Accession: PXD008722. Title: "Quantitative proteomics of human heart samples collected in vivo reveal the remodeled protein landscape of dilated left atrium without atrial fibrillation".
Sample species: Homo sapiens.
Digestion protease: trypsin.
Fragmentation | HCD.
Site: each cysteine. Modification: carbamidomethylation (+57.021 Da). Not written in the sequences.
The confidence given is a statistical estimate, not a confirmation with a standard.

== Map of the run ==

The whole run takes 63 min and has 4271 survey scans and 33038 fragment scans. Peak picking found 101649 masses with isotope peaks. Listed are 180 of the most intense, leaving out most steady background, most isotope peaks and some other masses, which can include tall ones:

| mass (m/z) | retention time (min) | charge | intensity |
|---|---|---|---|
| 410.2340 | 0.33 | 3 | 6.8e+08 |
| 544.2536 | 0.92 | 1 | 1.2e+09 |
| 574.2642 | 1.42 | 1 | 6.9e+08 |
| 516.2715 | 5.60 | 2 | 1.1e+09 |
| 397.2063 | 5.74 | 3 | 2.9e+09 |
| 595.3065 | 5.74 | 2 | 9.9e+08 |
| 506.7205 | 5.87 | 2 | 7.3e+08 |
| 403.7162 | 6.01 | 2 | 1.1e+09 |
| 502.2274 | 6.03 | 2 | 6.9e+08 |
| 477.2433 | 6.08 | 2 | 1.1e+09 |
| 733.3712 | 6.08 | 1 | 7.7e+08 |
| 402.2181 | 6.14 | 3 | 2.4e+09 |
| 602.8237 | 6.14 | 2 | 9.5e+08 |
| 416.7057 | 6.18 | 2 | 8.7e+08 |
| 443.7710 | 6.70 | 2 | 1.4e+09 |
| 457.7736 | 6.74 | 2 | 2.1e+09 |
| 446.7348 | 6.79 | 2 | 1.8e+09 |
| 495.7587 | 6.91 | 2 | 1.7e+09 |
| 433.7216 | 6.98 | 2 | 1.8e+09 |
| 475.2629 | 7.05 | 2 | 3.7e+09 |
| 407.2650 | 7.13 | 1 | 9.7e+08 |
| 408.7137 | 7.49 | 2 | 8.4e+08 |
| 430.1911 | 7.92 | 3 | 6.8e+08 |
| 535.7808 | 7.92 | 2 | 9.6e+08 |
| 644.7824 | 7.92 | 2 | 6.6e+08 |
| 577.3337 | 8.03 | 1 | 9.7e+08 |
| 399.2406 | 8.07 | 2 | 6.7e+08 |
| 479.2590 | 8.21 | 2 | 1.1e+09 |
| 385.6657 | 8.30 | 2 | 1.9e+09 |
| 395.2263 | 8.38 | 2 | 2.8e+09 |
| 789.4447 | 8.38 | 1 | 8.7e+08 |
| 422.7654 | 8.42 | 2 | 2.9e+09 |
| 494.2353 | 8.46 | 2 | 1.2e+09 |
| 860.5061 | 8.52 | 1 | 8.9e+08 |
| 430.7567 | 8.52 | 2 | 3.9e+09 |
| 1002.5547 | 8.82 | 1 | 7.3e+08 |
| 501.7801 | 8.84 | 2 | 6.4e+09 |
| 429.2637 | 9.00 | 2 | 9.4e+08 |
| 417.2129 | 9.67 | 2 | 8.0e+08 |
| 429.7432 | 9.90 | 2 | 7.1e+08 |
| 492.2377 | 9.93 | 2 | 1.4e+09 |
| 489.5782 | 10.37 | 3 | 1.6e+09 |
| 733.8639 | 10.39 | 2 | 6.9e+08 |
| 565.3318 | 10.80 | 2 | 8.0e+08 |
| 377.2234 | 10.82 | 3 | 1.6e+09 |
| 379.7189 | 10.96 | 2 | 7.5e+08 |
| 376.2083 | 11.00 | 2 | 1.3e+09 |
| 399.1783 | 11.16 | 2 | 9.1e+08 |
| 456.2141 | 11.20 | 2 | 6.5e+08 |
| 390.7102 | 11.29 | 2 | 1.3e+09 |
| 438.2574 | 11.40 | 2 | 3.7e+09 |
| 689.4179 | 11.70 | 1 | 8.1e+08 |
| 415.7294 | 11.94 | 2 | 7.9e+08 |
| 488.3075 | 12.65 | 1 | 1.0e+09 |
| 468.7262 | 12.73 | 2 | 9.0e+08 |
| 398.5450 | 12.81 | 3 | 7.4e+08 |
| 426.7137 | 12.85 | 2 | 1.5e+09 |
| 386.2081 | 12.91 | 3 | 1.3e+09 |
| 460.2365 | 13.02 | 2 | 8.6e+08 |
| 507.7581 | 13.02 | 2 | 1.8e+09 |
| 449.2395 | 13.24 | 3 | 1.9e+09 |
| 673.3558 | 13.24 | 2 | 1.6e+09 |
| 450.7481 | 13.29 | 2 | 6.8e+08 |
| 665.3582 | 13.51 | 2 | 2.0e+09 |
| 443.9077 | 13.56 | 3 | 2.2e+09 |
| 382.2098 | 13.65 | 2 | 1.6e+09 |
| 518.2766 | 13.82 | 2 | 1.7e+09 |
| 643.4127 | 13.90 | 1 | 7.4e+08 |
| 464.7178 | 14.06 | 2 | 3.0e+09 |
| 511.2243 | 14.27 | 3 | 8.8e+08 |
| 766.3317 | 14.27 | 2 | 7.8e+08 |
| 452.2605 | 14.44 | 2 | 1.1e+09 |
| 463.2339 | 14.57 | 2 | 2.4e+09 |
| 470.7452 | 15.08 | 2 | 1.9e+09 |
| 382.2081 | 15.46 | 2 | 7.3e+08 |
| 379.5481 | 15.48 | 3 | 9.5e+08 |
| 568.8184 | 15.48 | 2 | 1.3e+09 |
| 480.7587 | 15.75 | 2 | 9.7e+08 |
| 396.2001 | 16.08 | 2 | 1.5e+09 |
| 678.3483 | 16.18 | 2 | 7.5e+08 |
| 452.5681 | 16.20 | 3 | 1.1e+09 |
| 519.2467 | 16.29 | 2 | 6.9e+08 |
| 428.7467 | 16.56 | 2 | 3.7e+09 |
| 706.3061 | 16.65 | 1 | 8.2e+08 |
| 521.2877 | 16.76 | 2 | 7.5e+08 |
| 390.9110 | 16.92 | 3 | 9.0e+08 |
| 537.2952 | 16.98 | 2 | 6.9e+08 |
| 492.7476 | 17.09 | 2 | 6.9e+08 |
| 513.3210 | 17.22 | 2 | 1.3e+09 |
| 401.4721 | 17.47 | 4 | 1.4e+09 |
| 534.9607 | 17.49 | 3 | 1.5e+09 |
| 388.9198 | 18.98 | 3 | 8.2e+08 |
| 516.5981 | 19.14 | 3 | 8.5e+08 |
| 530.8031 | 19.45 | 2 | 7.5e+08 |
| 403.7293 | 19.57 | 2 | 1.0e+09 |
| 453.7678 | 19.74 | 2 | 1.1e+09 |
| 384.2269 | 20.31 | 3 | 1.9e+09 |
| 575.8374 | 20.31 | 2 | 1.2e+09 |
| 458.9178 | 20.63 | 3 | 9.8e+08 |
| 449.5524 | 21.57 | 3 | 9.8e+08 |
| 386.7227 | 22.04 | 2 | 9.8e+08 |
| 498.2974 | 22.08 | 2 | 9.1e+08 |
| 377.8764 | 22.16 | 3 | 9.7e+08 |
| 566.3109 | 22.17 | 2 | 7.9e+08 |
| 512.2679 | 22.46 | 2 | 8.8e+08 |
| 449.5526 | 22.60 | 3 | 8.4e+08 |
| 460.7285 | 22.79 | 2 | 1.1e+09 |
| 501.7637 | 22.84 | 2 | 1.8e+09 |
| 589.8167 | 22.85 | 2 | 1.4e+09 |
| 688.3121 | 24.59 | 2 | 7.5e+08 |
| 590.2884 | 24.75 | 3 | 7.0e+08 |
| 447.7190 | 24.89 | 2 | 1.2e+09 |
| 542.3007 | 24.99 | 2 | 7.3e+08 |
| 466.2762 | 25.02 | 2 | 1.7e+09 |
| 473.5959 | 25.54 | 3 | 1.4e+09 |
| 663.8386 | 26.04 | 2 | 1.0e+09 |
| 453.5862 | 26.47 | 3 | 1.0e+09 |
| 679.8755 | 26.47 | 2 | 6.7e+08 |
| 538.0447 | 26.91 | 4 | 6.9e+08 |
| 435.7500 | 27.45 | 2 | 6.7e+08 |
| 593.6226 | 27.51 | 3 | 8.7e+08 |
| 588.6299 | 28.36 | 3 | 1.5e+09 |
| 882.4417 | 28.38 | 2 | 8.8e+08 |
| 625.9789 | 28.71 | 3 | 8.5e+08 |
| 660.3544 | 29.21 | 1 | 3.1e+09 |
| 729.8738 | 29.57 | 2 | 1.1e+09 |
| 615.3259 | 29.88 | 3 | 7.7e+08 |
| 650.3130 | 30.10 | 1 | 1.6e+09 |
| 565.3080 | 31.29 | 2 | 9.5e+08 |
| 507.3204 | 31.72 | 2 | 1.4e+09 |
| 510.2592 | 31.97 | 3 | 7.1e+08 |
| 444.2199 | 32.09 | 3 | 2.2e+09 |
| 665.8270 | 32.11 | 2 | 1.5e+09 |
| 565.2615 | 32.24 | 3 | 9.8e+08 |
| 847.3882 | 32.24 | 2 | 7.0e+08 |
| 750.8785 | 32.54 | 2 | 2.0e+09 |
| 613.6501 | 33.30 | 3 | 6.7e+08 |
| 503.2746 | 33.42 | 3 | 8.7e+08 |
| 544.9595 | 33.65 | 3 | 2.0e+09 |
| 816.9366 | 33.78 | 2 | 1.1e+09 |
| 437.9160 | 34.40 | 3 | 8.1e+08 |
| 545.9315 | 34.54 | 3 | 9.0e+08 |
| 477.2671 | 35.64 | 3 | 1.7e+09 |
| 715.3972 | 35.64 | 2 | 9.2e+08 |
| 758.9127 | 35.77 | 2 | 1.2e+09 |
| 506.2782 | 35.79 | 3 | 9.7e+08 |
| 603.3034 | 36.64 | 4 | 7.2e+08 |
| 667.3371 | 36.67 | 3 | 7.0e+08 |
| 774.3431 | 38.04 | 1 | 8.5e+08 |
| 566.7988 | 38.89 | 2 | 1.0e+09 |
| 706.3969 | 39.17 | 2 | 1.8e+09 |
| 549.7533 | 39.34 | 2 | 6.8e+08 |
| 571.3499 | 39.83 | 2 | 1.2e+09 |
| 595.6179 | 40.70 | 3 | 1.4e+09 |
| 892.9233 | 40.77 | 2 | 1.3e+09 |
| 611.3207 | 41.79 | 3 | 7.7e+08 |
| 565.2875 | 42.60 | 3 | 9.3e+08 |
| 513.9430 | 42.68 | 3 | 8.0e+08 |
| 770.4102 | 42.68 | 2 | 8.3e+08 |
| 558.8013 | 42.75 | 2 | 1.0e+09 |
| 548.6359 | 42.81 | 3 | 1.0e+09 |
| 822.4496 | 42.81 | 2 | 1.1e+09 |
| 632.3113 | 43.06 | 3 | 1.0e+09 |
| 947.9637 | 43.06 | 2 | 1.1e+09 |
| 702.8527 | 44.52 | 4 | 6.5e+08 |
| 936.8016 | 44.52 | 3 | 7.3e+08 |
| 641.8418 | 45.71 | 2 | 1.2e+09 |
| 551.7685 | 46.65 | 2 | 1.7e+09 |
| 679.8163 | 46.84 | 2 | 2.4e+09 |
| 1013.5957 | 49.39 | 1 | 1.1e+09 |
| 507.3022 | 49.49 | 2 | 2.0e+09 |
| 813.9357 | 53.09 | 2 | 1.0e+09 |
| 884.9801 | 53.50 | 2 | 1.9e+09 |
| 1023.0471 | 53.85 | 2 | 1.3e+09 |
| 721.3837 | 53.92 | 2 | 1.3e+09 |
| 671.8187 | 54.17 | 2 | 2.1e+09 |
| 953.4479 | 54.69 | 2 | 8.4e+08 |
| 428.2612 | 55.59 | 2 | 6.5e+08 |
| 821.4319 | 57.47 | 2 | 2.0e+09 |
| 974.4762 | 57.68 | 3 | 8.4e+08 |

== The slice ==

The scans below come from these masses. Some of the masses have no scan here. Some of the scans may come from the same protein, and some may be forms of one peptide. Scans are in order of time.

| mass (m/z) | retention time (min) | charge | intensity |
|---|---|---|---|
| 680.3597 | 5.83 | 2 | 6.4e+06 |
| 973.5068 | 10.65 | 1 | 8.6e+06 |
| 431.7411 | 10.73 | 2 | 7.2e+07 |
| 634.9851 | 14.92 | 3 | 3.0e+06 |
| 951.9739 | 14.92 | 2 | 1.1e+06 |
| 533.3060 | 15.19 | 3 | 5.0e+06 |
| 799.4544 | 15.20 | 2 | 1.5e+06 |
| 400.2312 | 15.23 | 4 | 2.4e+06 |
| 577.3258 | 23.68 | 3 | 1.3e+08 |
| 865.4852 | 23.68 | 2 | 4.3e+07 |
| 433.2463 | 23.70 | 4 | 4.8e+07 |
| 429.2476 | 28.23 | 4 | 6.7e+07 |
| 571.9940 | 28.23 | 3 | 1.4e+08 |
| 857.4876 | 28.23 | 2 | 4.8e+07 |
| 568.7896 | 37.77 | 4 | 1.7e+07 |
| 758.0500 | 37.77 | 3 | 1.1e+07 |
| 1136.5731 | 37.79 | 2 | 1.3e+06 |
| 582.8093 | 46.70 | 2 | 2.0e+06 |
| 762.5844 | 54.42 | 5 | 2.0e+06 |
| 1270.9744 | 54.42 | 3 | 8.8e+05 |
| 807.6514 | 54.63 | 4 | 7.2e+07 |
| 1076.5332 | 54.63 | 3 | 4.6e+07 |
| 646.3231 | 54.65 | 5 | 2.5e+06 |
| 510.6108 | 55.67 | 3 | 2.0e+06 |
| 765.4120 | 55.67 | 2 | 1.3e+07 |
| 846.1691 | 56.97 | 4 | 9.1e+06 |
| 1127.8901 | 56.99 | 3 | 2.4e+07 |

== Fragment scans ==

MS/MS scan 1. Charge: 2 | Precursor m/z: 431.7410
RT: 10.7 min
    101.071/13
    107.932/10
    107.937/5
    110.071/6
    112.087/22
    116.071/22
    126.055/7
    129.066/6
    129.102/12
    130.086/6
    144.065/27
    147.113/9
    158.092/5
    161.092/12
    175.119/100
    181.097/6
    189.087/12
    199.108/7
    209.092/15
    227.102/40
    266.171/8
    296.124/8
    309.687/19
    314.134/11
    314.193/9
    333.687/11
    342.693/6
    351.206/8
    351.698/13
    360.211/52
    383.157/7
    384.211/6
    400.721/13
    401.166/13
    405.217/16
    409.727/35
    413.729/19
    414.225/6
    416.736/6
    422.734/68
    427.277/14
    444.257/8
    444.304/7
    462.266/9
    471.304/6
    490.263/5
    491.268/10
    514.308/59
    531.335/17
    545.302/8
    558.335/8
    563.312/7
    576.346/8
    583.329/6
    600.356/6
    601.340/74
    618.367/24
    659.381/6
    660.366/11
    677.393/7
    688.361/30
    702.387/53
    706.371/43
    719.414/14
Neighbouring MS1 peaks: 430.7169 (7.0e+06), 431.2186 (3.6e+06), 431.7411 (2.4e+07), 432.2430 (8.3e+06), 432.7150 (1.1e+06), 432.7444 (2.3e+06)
What it could be:
  [Acetyl]-TTSSIRR	high
Protein: Epsin-2 (EPN2, O95208)
Interpreted peaks:
R-NH3 immonium	112.087
a1	116.071
b1	144.065
y1-NH3	158.092
internal TS-CO	161.092
y1	175.119
internal TS	189.087
b2-H2O	227.102
y4(2+)	266.171
y5(2+)	309.687
b3-H2O	314.134
y2-NH3	314.193
y6-H2O(2+)	351.206
y6-NH3(2+)	351.698
y6(2+)	360.211
b4-H2O	401.166
prec-H2O(2+)	422.734
y3-NH3	427.277
internal SSIR	444.257
y3	444.304
y4-NH3	514.308
y4	531.335
y5-H2O	600.356
y5-NH3	601.340
y5	618.367
a6	660.366
b6	688.361
y6-NH3	702.387
y6	719.414

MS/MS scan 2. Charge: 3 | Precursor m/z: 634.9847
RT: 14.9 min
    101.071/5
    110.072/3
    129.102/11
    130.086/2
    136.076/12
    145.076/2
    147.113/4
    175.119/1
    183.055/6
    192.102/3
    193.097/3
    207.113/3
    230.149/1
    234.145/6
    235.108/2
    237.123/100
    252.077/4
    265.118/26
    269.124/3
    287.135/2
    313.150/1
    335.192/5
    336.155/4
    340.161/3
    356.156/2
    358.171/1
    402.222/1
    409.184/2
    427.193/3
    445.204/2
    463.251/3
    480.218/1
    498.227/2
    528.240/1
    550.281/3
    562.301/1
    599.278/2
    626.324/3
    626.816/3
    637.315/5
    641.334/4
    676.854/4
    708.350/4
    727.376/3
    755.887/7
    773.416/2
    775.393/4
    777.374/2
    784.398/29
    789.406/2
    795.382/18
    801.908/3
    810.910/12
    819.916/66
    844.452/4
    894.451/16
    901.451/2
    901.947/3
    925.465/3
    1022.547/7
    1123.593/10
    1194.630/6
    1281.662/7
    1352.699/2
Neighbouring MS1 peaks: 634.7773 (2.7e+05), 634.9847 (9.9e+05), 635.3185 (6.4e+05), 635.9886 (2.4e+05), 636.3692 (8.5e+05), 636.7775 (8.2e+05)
What it could be:
  TYAGGTASATKVSASSGATSK	high
Protein: Isoform 5 of Calpastatin (CAST, P20810-5)
Interpreted peaks:
y1-H2O	129.102
y1-NH3	130.086
Y immonium	136.076
y1	147.113
internal YA-CO	207.113
internal TK	230.149
y2	234.145
internal YA	235.108
a2	237.123
b2	265.118
internal AGGT	287.135
y3	335.192
b3	336.155
y5	463.251
y6	550.281
y12(2+)	562.301
y7	637.315
y14(2+)	641.334
y15(2+)	676.854
y8	708.350
y16(2+)	727.376
y17(2+)	755.887
y18-H2O(2+)	775.393
y9-H2O	777.374
y18(2+)	784.398
y9	795.382
y19-H2O(2+)	810.910
y19(2+)	819.916
y10	894.451
y20(2+)	901.451
y20(2+) 13C	901.947
y11	1022.547
y12	1123.593
y13	1194.630
y14	1281.662
y15	1352.699

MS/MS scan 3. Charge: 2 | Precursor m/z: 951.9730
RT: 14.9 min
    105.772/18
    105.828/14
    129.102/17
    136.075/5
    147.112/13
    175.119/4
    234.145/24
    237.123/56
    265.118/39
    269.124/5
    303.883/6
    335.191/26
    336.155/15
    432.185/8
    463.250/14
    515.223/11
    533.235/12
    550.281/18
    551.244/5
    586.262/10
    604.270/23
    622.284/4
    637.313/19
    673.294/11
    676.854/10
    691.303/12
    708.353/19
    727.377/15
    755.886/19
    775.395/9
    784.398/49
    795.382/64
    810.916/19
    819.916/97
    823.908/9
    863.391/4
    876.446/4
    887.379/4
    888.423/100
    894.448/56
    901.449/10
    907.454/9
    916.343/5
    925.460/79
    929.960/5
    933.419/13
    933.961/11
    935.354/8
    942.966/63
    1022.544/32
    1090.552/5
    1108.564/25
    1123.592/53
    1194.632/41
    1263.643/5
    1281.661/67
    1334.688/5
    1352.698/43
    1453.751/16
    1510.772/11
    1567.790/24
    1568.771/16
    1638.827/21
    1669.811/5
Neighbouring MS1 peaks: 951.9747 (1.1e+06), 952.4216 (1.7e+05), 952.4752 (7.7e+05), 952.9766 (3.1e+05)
The same neutral mass as scan 2, at another charge and at about the same time. The peaks in common include that scan's y14, y15, y15(2+), y16(2+), y17(2+), y18(2+), y19(2+) and y20(2+).
What it could be:
  TYAGGTASATKVSASSGATSK	high
Protein: Isoform 5 of Calpastatin (CAST, P20810-5)
Interpreted peaks:
y1-H2O	129.102
Y immonium	136.075
y1	147.112
y2	234.145
a2	237.123
b2	265.118
y3	335.191
b3	336.155
b5-H2O	432.185
y5	463.250
b6-H2O	533.235
y6	550.281
b6	551.244
b7-H2O	604.270
b7	622.284
y7	637.313
y15(2+)	676.854
b8-H2O	691.303
y8	708.353
y16(2+)	727.377
y17(2+)	755.886
y18-H2O(2+)	775.395
y18(2+)	784.398
y9	795.382
y19-H2O(2+)	810.916
y19(2+)	819.916
b10-H2O	863.391
y10-H2O	876.446
y10	894.448
y20(2+)	901.449
prec-H2O(2+)	942.966
y11	1022.544
b12-H2O	1090.552
b12	1108.564
y12	1123.592
y13	1194.632
y14-H2O	1263.643
y14	1281.661
y15-H2O	1334.688
y15	1352.698
y16	1453.751
y17	1510.772
y18	1567.790
y19	1638.827
b19	1669.811

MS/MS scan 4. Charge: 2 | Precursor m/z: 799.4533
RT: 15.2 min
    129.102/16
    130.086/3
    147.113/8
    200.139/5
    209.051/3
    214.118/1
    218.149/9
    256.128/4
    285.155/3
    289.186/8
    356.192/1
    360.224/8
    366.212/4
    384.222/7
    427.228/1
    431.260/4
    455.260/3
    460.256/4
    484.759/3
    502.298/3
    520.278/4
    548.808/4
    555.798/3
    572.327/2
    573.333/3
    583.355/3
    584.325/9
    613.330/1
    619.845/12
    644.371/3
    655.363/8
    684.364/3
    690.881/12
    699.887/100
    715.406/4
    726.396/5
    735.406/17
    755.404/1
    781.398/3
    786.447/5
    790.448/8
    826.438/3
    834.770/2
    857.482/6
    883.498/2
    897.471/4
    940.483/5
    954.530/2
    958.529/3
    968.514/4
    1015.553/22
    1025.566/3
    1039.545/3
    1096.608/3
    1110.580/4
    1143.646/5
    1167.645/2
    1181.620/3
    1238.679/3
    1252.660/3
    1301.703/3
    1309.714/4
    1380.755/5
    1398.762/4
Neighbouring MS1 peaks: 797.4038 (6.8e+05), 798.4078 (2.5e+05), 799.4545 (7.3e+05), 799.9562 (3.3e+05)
What it could be:
  KAPGTKGTAAAAAAAAAAK	high
Protein: Large ribosomal subunit protein eL14 (RPL14, P50914)
Interpreted peaks:
y1-H2O	129.102
y1-NH3	130.086
y1	147.113
b2	200.139
internal AAA	214.118
y2	218.149
internal PGT	256.128
internal AAAA	285.155
y3	289.186
y4	360.224
internal PGTK	384.222
y5	431.260
b5	455.260
y6	502.298
b13(2+)	548.808
y14(2+)	572.327
y7	573.333
b6	583.355
b14(2+)	584.325
b15(2+)	619.845
y8	644.371
b16(2+)	655.363
b17(2+)	690.881
y17(2+)	699.887
y9	715.406
b18(2+)	726.396
y18(2+)	735.406
y10	786.447
prec-H2O(2+)	790.448
y11	857.482
b10	883.498
b11	954.530
y12	958.529
y13	1015.553
b12	1025.566
b13	1096.608
y14	1143.646
b14	1167.645
b15	1238.679
y16	1301.703
b16	1309.714
b17	1380.755
y17	1398.762

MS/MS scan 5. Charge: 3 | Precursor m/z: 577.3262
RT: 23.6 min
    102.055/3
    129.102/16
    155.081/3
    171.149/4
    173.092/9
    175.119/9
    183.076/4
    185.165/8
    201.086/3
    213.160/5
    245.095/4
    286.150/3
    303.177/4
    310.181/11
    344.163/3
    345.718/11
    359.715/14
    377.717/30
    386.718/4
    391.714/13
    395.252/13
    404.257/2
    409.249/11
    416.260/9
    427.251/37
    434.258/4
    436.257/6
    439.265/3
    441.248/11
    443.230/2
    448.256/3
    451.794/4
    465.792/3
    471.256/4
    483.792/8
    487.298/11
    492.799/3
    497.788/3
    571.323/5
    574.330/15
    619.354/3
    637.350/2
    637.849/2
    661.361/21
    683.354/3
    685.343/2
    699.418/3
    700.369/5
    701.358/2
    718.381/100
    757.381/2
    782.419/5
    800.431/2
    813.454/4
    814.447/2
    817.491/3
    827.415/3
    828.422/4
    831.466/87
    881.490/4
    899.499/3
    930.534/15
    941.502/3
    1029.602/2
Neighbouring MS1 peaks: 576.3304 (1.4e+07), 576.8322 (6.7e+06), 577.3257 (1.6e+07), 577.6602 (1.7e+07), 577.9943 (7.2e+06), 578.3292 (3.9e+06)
What it could be:
  EAKKPM[Oxidation]VVLGSSALQR	high
Protein: NADH-ubiquinone oxidoreductase 75 kDa subunit, mitochondrial (NDUFS1, P28331)
Interpreted peaks:
a1	102.055
a2	173.092
y1	175.119
b2-H2O	183.076
internal VL-CO	185.165
b2	201.086
internal VL	213.160
internal PM[Oxidation]	245.095
y2-NH3	286.150
y2	303.177
internal PM[Oxidation]V	344.163
b7-H2O(2+)	391.714
y3	416.260
b4-H2O	439.265
b8-H2O(2+)	441.248
internal PM[Oxidation]VV	443.230
y4	487.298
b9-H2O(2+)	497.788
prec-H2O(3+)	571.323
y5	574.330
y12(2+)	637.350
y12(2+) 13C	637.849
y6	661.361
b6-H2O	683.354
y7-H2O	700.369
b6	701.358
y7	718.381
b7-H2O	782.419
b7	800.431
y8-H2O	813.454
y8-NH3	814.447
y8	831.466
b8-H2O	881.490
b8	899.499
y9	930.534
y10	1029.602

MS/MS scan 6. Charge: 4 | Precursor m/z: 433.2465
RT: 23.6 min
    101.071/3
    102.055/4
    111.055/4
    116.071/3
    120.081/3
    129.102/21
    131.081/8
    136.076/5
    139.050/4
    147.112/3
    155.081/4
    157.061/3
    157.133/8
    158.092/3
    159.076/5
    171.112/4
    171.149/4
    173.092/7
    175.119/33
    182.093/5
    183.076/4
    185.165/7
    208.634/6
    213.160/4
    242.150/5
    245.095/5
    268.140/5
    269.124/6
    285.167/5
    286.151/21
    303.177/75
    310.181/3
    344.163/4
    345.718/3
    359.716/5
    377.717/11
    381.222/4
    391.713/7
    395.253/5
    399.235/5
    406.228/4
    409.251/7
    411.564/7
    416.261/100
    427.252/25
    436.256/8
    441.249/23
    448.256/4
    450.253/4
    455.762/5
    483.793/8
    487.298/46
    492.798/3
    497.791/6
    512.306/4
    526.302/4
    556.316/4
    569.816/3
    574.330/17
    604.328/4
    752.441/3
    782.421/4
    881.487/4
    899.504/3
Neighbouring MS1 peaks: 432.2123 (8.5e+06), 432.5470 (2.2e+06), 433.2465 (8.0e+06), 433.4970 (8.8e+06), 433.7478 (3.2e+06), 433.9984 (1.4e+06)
The same neutral mass as scan 5, in a different charge state and at about the same time. The peaks in common include scan 5's b8, y1, y2, y3, y4 and y5.
What it could be:
  EAKKPM[Oxidation]VVLGSSALQR	fairly high
Protein: NADH-ubiquinone oxidoreductase 75 kDa subunit, mitochondrial (NDUFS1, P28331)
Interpreted peaks:
Q immonium	101.071
a1	102.055
internal SA-CO	131.081
y1-NH3	158.092
internal SA	159.076
internal LG	171.112
a2	173.092
y1	175.119
b2-H2O	183.076
internal VL-CO	185.165
y3(2+)	208.634
internal VL	213.160
internal LQ	242.150
internal PM[Oxidation]	245.095
y2-H2O	285.167
y2-NH3	286.151
y2	303.177
internal PM[Oxidation]V	344.163
b7-H2O(2+)	391.713
y3-NH3	399.235
y3	416.261
b8-H2O(2+)	441.249
b8(2+)	450.253
y4	487.298
b9-H2O(2+)	497.791
b10-H2O(2+)	526.302
y5-H2O	556.316
b11-H2O(2+)	569.816
y5	574.330
b7-H2O	782.421
b8-H2O	881.487
b8	899.504

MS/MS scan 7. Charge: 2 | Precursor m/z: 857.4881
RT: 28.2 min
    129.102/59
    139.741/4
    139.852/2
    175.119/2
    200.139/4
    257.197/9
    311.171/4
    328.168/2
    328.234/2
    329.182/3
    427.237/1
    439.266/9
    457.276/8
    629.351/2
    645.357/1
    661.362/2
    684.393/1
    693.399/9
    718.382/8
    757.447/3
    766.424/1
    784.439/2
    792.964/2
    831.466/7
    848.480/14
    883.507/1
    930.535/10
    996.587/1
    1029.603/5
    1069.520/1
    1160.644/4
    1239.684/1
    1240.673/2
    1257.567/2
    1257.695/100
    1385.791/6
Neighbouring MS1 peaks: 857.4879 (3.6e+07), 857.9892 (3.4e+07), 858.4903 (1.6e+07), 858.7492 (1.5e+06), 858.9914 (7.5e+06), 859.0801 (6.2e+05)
Compared with scan 5, the neutral mass is about 16.00 Da lighter. Recurring here: scan 5's y1, y6, y7, y8, y9 and y10. Moved by the same mass, divided by the ion's charge: scan 5's b7 to 784.439, b8 to 883.507, y12(2+) to 629.351.
What it could be:
  EAKKPMVVLGSSALQR	high
Protein: NADH-ubiquinone oxidoreductase 75 kDa subunit, mitochondrial (NDUFS1, P28331)
Interpreted peaks:
y1	175.119
internal AK	200.139
internal KK	257.197
b3-H2O	311.171
internal PMV	328.168
internal AKK	328.234
b3	329.182
internal PMVV	427.237
b4-H2O	439.266
b4	457.276
y12(2+)	629.351
y6	661.362
y13-H2O(2+)	684.393
y13(2+)	693.399
y7	718.382
y14(2+)	757.447
b7-H2O	766.424
b7	784.439
y15(2+)	792.964
y8	831.466
prec-H2O(2+)	848.480
b8	883.507
y9	930.535
b9	996.587
y10	1029.603
y11	1160.644
y12-H2O	1239.684
y12-NH3	1240.673
y12	1257.695
y13	1385.791

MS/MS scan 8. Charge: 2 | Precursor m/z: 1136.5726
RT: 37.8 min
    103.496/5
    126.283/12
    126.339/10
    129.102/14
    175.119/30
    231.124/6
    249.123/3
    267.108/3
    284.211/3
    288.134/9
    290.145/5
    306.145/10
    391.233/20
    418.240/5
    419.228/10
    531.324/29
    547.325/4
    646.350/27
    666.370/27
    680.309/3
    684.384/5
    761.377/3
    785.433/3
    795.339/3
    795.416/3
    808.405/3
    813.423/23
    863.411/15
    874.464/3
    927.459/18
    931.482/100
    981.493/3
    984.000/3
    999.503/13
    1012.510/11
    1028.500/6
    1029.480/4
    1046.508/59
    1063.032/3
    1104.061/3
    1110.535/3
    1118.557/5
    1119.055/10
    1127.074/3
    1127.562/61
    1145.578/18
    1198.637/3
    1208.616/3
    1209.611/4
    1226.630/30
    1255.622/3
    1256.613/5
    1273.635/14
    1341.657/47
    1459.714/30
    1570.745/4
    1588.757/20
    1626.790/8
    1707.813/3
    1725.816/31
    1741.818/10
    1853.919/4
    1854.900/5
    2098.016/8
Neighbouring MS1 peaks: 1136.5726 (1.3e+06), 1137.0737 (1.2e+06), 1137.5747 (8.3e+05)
What it could be:
  FTGIKHEWQVN[Deamidated]GLDDIKDR	high
Protein: Cofilin-2 (CFL2, Q9Y281)
Interpreted peaks:
y1	175.119
b2	249.123
internal HE	267.108
b3-H2O	288.134
y2	290.145
b3	306.145
a4	391.233
y3	418.240
b4	419.228
y4	531.324
b5	547.325
y5	646.350
b6-H2O	666.370
b6	684.384
y6	761.377
a7	785.433
b7-H2O	795.416
b7	813.423
y14(2+)	863.411
y7	874.464
y15(2+)	927.459
y8	931.482
b8-H2O	981.493
y16(2+)	984.000
b8	999.503
y17(2+)	1012.510
y9-H2O	1028.500
y9-NH3	1029.480
y9	1046.508
y18(2+)	1063.032
b9-NH3	1110.535
b9	1127.562
y10	1145.578
a10	1198.637
b10-H2O	1208.616
b10-NH3	1209.611
b10	1226.630
y11-H2O	1255.622
y11-NH3	1256.613
y11	1273.635
b11	1341.657
y12	1459.714
y13-H2O	1570.745
y13	1588.757
b14	1626.790
y14-H2O	1707.813
y14	1725.816
b15	1741.818
y15	1853.919
b16	1854.900
b18	2098.016

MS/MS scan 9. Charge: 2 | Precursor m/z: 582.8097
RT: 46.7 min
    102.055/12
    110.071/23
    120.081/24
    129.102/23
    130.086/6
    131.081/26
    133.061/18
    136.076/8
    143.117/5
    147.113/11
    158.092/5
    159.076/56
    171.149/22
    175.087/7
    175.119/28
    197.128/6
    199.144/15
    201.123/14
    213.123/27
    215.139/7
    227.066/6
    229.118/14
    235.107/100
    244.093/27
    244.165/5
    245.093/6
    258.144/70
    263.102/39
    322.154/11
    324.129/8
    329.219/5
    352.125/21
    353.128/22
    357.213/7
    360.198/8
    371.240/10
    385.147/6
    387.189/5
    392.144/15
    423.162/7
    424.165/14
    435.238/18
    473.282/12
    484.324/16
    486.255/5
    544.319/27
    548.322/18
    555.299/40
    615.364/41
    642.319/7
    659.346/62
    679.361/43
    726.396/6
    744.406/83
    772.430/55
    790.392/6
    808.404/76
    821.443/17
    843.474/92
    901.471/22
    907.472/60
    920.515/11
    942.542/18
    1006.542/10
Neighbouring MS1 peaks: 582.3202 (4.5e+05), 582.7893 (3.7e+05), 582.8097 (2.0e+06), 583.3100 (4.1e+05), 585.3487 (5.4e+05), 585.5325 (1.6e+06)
What it could be:
  SAVVEMLIM[Oxidation]R	high
Protein: Scaffold protein ILK (ILK, Q13418)
Interpreted peaks:
E immonium	102.055
a2	131.081
y1-NH3	158.092
b2	159.076
y1	175.119
b3	258.144
y2	322.154
a4	329.219
b4	357.213
y3-CH4SO	371.240
y3	435.238
y4-CH4SO	484.324
b5	486.255
y4	548.322
y5-CH4SO	615.364
y5	679.361
y6-CH4SO	744.406
y6-H2O	790.392
y6	808.404
y7-CH4SO	843.474
y7	907.472
y8-CH4SO	942.542
y8	1006.542

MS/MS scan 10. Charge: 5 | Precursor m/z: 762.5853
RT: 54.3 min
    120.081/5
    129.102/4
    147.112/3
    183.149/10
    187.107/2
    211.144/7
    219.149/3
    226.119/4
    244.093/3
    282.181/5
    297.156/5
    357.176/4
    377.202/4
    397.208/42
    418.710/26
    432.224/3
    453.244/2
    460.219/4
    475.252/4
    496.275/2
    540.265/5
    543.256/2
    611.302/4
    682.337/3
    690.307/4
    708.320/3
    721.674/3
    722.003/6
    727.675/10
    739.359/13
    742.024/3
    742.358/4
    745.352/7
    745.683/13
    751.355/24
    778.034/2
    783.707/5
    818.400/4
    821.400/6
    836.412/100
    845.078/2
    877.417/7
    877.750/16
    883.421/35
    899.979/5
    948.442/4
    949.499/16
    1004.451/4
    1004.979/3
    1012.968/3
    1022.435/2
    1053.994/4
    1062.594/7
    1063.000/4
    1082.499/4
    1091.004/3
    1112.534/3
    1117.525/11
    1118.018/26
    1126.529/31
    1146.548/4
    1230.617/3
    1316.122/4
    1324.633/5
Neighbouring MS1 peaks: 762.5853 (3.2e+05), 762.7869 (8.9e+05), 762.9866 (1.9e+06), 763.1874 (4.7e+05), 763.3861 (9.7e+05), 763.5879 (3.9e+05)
What it could be:
  QDLPKDCFIIYQGHHGDVGAPIADVILPGAAYTEK	high
Protein: NADH-ubiquinone oxidoreductase 75 kDa subunit, mitochondrial (NDUFS1, P28331)
Interpreted peaks:
F immonium	120.081
y1-H2O	129.102
y1	147.112
internal LP-CO	183.149
internal LP	211.144
internal GAP	226.119
b2	244.093
internal API	282.181
internal PGAA	297.156
b3	357.176
y3	377.202
internal PIAD	397.208
y8(2+)	418.710
internal PGAAY	460.219
y9(2+)	475.252
internal PIADV	496.275
y4	540.265
y5	611.302
y6	682.337
b19(3+)	727.675
y7	739.359
b20(3+)	751.355
b21(3+)	783.707
y8-H2O	818.400
b22(3+)	821.400
y8	836.412
b23(3+)	845.078
b24(3+)	883.421
y9	949.499
b8	1004.451
b17(2+)	1012.968
b18-NH3(2+)	1053.994
b19-NH3(2+)	1082.499
b19(2+)	1091.004
b9	1117.525
b20-NH3(2+)	1118.018
b20(2+)	1126.529
b10	1230.617
b24-NH3(2+)	1316.122
b24(2+)	1324.633

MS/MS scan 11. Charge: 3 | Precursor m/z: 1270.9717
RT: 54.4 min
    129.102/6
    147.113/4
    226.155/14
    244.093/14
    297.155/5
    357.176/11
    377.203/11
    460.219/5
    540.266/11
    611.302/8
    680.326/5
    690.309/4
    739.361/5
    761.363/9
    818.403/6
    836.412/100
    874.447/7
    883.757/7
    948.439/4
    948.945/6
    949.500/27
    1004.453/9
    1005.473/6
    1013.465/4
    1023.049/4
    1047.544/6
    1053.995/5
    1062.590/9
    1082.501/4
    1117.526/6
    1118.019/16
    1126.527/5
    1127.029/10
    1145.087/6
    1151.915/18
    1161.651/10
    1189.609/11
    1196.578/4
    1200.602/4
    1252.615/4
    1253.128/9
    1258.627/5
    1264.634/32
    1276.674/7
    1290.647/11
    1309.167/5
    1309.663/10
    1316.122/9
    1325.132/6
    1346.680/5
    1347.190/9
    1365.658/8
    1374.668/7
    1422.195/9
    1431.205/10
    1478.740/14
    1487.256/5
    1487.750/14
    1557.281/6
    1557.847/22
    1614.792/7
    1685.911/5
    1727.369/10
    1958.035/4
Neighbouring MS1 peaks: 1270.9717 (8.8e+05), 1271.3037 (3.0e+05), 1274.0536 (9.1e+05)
What it could be:
  QDLPKDCFIIYQ[Deamidated]GHHGDVGAPIADVILPGAAYTEK picked at isotope +1	fairly high
Protein: NADH-ubiquinone oxidoreductase 75 kDa subunit, mitochondrial (NDUFS1, P28331)
Interpreted peaks:
y1-H2O	129.102
y1	147.113
internal PK	226.155
b2	244.093
y5-H2O(2+)	297.155
b3	357.176
y3	377.203
internal PGAAY	460.219
y4	540.266
y5	611.302
b6-NH3	680.326
y7	739.361
internal PKDCFI	761.363
y8-H2O	818.403
y8	836.412
y9	949.500
b8	1004.453
b17(2+)	1013.465
y21(2+)	1047.544
b18-H2O(2+)	1053.995
y10	1062.590
b19-H2O(2+)	1082.501
b9	1117.526
b20-H2O(2+)	1118.019
b20(2+)	1127.029
y32(3+)	1151.915
y11	1161.651
y33(3+)	1189.609
y24-NH3(2+)	1200.602
b23-H2O(2+)	1258.627
prec-H2O(3+)	1264.634
y12	1276.674
y25(2+)	1290.647
b24-H2O(2+)	1316.122
b24(2+)	1325.132
y26(2+)	1347.190
b25-H2O(2+)	1365.658
b25(2+)	1374.668
b26-H2O(2+)	1422.195
b26(2+)	1431.205
b27-H2O(2+)	1478.740
b27(2+)	1487.750
y29(2+)	1557.281
y15	1557.847
y30(2+)	1614.792
y17	1685.911
y32(2+)	1727.369

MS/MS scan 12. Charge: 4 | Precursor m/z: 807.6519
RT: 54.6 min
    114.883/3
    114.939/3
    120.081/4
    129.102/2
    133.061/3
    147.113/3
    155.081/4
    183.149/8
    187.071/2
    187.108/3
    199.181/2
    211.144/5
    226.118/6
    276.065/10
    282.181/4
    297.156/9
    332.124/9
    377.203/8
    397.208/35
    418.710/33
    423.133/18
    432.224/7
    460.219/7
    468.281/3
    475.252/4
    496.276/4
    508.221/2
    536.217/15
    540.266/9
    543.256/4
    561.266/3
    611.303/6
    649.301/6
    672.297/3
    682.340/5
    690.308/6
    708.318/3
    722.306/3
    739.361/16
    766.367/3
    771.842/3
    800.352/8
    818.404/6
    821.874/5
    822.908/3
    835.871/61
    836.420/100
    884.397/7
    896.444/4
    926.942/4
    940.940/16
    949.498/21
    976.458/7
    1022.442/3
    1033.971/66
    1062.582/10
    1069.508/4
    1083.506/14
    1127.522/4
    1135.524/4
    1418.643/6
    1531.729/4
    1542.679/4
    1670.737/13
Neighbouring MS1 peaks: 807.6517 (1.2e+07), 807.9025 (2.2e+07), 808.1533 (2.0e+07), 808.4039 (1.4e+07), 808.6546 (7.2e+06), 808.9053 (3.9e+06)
Relative to scan 10, this peptide measures about 581.31 Da lighter. Recurring here: that scan's y4, y5, y6, y7, y8, y8(2+), y9 and y9(2+). Moved by the same mass, divided by the ion's charge: that scan's b8 to 423.133 (b3 here), b9 to 536.217 (b4 here), b10 to 649.301 (b5 here), b17(2+) to 722.306 (b12(2+) here), b19(2+) to 800.352 (b14(2+) here).
What it could be:
  DCFIIYQGHHGDVGAPIADVILPGAAYTEK	high
Protein: NADH-ubiquinone oxidoreductase 75 kDa subunit, mitochondrial (NDUFS1, P28331)
Interpreted peaks:
F immonium	120.081
y1-H2O	129.102
y1	147.113
internal PG	155.081
internal PI-CO	183.149
internal AD	187.071
internal PI	211.144
internal GAP	226.118
b2	276.065
internal API	282.181
internal PGAA	297.156
y3	377.203
internal PIAD	397.208
y8(2+)	418.710
b3	423.133
internal PGAAY	460.219
y9(2+)	475.252
internal PIADV	496.276
a4	508.221
b4	536.217
y4	540.266
internal PGAAYT	561.266
y5	611.303
b5	649.301
y6	682.340
b12(2+)	722.306
y7	739.361
b13(2+)	771.842
b14(2+)	800.352
y8-H2O	818.404
b15(2+)	835.871
y8	836.420
b16(2+)	884.397
b17(2+)	940.940
y9	949.498
b18(2+)	976.458
b19(2+)	1033.971
y10	1062.582
b20(2+)	1083.506
b13	1542.679
b15	1670.737

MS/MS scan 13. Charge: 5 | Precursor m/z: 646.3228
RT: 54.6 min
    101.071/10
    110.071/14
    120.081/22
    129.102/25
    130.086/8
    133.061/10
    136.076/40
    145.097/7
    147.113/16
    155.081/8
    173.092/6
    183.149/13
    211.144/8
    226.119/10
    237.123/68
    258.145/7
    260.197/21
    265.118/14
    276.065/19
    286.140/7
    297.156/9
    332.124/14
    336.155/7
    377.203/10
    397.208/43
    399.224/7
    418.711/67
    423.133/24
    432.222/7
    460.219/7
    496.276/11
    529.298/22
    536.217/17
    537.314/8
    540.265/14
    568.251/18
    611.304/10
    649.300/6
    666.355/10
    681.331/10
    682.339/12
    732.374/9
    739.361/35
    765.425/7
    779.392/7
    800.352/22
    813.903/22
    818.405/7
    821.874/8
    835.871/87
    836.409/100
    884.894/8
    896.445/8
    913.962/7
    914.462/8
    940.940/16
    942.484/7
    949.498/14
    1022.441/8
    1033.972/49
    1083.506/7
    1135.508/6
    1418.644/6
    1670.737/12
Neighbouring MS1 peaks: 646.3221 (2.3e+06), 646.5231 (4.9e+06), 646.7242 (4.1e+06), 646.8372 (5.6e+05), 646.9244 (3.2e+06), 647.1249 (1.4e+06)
The same neutral mass as scan 12, in a different charge state and at about the same time. Recurring here: that scan's y3, y4, y5, y6, y7, y8, y8(2+) and y9.
What it could be:
  DCFIIYQGHHGDVGAPIADVILPGAAYTEK	high
Protein: NADH-ubiquinone oxidoreductase 75 kDa subunit, mitochondrial (NDUFS1, P28331)
Interpreted peaks:
Q immonium	101.071
H immonium	110.071
F immonium	120.081
y1-H2O	129.102
y1-NH3	130.086
Y immonium	136.076
y1	147.113
internal PG	155.081
internal PI-CO	183.149
internal PI	211.144
internal GAP	226.119
internal YT-CO	237.123
y2-H2O	258.145
internal YT	265.118
b2	276.065
internal ADV	286.140
internal PGAA	297.156
internal AYT	336.155
y3	377.203
internal PIAD	397.208
internal IADV	399.224
y8(2+)	418.711
b3	423.133
internal PGAAY	460.219
internal PIADV	496.276
b4	536.217
y4	540.265
y5	611.304
b5	649.300
y6	682.339
y7	739.361
b14(2+)	800.352
y8-H2O	818.405
b15(2+)	835.871
y8	836.409
b17(2+)	940.940
y9	949.498
b19(2+)	1033.972
b20(2+)	1083.506
b15	1670.737

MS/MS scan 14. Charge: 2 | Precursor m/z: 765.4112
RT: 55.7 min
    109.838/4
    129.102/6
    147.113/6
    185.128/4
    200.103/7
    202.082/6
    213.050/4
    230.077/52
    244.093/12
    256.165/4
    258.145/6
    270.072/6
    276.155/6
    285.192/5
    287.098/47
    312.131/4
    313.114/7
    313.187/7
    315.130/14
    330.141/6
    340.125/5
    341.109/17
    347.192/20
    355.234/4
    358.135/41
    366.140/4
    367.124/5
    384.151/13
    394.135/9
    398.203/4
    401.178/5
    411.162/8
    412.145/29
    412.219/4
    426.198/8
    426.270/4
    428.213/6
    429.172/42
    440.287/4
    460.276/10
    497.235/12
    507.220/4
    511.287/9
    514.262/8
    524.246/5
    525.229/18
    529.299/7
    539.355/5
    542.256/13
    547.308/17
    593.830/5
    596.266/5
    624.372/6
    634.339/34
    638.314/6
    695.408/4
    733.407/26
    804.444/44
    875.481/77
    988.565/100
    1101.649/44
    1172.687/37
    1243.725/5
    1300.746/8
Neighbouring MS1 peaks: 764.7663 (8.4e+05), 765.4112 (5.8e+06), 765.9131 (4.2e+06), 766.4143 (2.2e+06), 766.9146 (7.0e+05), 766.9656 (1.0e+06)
What it could be:
  NDGAAILAAVSSIAQ[Deamidated]K	high
Protein: NADH-ubiquinone oxidoreductase 75 kDa subunit, mitochondrial (NDUFS1, P28331)
Interpreted peaks:
y1-H2O	129.102
y1	147.113
internal AI	185.128
internal GAA	200.103
a2	202.082
b2-NH3	213.050
b2	230.077
internal DGA	244.093
internal AAI	256.165
y2-H2O	258.145
b3-NH3	270.072
y2	276.155
b3	287.098
internal GAAI	313.187
internal DGAA	315.130
a4	330.141
b4-H2O	340.125
b4-NH3	341.109
y3	347.192
internal LAAV	355.234
b4	358.135
a5	401.178
b5-H2O	411.162
b5-NH3	412.145
b5	429.172
y4	460.276
a6	514.262
b6-H2O	524.246
b6-NH3	525.229
y5-H2O	529.299
b6	542.256
y5	547.308
y6	634.339
b7-NH3	638.314
y7	733.407
y8	804.444
y9	875.481
y10	988.565
y11	1101.649
y12	1172.687
y13	1243.725
y14	1300.746

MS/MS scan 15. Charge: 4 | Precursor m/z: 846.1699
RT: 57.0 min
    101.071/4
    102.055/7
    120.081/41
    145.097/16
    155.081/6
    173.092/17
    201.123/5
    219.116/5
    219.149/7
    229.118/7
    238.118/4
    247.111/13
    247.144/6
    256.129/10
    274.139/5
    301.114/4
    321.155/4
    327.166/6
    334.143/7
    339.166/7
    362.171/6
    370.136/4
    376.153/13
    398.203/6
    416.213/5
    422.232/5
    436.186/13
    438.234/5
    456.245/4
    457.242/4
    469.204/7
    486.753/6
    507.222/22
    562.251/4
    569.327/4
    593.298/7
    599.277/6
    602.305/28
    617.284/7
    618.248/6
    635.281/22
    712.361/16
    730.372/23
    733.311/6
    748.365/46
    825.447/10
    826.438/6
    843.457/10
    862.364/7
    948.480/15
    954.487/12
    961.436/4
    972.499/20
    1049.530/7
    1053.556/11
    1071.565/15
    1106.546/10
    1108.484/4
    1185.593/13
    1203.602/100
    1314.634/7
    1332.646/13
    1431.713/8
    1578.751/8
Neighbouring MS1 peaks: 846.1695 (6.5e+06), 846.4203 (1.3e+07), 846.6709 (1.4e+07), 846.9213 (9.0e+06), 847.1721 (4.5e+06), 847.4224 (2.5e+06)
What it could be:
  TATAASNLIEVFVDGQSVM[Oxidation]VEPGTTVLQACEK	high
Protein: NADH-ubiquinone oxidoreductase 75 kDa subunit, mitochondrial (NDUFS1, P28331)
Interpreted peaks:
Q immonium	101.071
E immonium	102.055
F immonium	120.081
a2	145.097
b2-H2O	155.081
b2	173.092
internal TV	201.123
internal VM[Oxidation]-CO	219.116
internal VF-CO	219.149
internal EV	229.118
internal VM[Oxidation]	247.111
internal VF	247.144
b3-H2O	256.129
b3	274.139
internal DGQ	301.114
b4-H2O	327.166
internal SVM[Oxidation]	334.143
internal FVD	362.171
internal M[Oxidation]VE	376.153
b5-H2O	398.203
b5	416.213
y3	436.186
internal PGTTV	456.245
y4	507.222
internal PGTTVL	569.327
y11-H2O(2+)	593.298
b7-H2O	599.277
y11(2+)	602.305
b7	617.284
y5-NH3	618.248
y5	635.281
b8-H2O	712.361
b8	730.372
y6	748.365
b9-H2O	825.447
b9	843.457
y8	948.480
b10-H2O	954.487
b10	972.499
y9	1049.530
b11-H2O	1053.556
b11	1071.565
y10	1106.546
y11-H2O	1185.593
y11	1203.602
y12-H2O	1314.634
y12	1332.646
y13	1431.713
y14	1578.751

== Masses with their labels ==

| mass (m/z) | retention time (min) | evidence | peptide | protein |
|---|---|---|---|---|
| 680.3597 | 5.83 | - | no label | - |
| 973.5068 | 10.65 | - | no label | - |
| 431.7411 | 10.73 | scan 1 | [Acetyl]-TTSSIRR | EPN2 |
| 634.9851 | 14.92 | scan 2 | TYAGGTASATKVSASSGATSK | CAST |
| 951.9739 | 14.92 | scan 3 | TYAGGTASATKVSASSGATSK | CAST |
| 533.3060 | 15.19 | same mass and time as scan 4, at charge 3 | KAPGTKGTAAAAAAAAAAK | RPL14 |
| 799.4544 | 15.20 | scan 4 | KAPGTKGTAAAAAAAAAAK | RPL14 |
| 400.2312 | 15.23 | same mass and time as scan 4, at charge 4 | KAPGTKGTAAAAAAAAAAK | RPL14 |
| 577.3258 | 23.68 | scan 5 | EAKKPM[Oxidation]VVLGSSALQR | NDUFS1 |
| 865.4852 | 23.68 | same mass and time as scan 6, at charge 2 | EAKKPM[Oxidation]VVLGSSALQR | NDUFS1 |
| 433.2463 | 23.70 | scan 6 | EAKKPM[Oxidation]VVLGSSALQR | NDUFS1 |
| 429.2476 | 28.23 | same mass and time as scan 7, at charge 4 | EAKKPMVVLGSSALQR | NDUFS1 |
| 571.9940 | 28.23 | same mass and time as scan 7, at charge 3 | EAKKPMVVLGSSALQR | NDUFS1 |
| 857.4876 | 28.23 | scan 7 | EAKKPMVVLGSSALQR | NDUFS1 |
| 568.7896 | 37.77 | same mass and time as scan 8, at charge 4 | FTGIKHEWQVN[Deamidated]GLDDIKDR | CFL2 |
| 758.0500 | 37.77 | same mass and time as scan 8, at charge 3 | FTGIKHEWQVN[Deamidated]GLDDIKDR | CFL2 |
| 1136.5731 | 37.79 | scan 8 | FTGIKHEWQVN[Deamidated]GLDDIKDR | CFL2 |
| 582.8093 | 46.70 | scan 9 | SAVVEMLIM[Oxidation]R | ILK |
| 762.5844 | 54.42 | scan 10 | QDLPKDCFIIYQGHHGDVGAPIADVILPGAAYTEK | NDUFS1 |
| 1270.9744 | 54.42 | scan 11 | QDLPKDCFIIYQ[Deamidated]GHHGDVGAPIADVILPGAAYTEK picked at isotope +1 | NDUFS1 |
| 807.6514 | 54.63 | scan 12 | DCFIIYQGHHGDVGAPIADVILPGAAYTEK | NDUFS1 |
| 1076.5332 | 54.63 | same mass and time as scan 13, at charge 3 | DCFIIYQGHHGDVGAPIADVILPGAAYTEK | NDUFS1 |
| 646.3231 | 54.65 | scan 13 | DCFIIYQGHHGDVGAPIADVILPGAAYTEK | NDUFS1 |
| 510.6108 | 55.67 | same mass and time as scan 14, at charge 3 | NDGAAILAAVSSIAQ[Deamidated]K | NDUFS1 |
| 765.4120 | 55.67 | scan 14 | NDGAAILAAVSSIAQ[Deamidated]K | NDUFS1 |
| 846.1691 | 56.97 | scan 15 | TATAASNLIEVFVDGQSVM[Oxidation]VEPGTTVLQACEK | NDUFS1 |
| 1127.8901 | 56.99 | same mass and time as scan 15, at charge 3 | TATAASNLIEVFVDGQSVM[Oxidation]VEPGTTVLQACEK | NDUFS1 |

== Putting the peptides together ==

- Scans 5, 6, 7, 10, 11, 12, 13, 14 and 15: 5 peptides of NADH-ubiquinone oxidoreductase 75 kDa subunit, mitochondrial (NDUFS1, P28331). These scans cover residues 24-55, 468-499 and 558-592 of its 727 residues.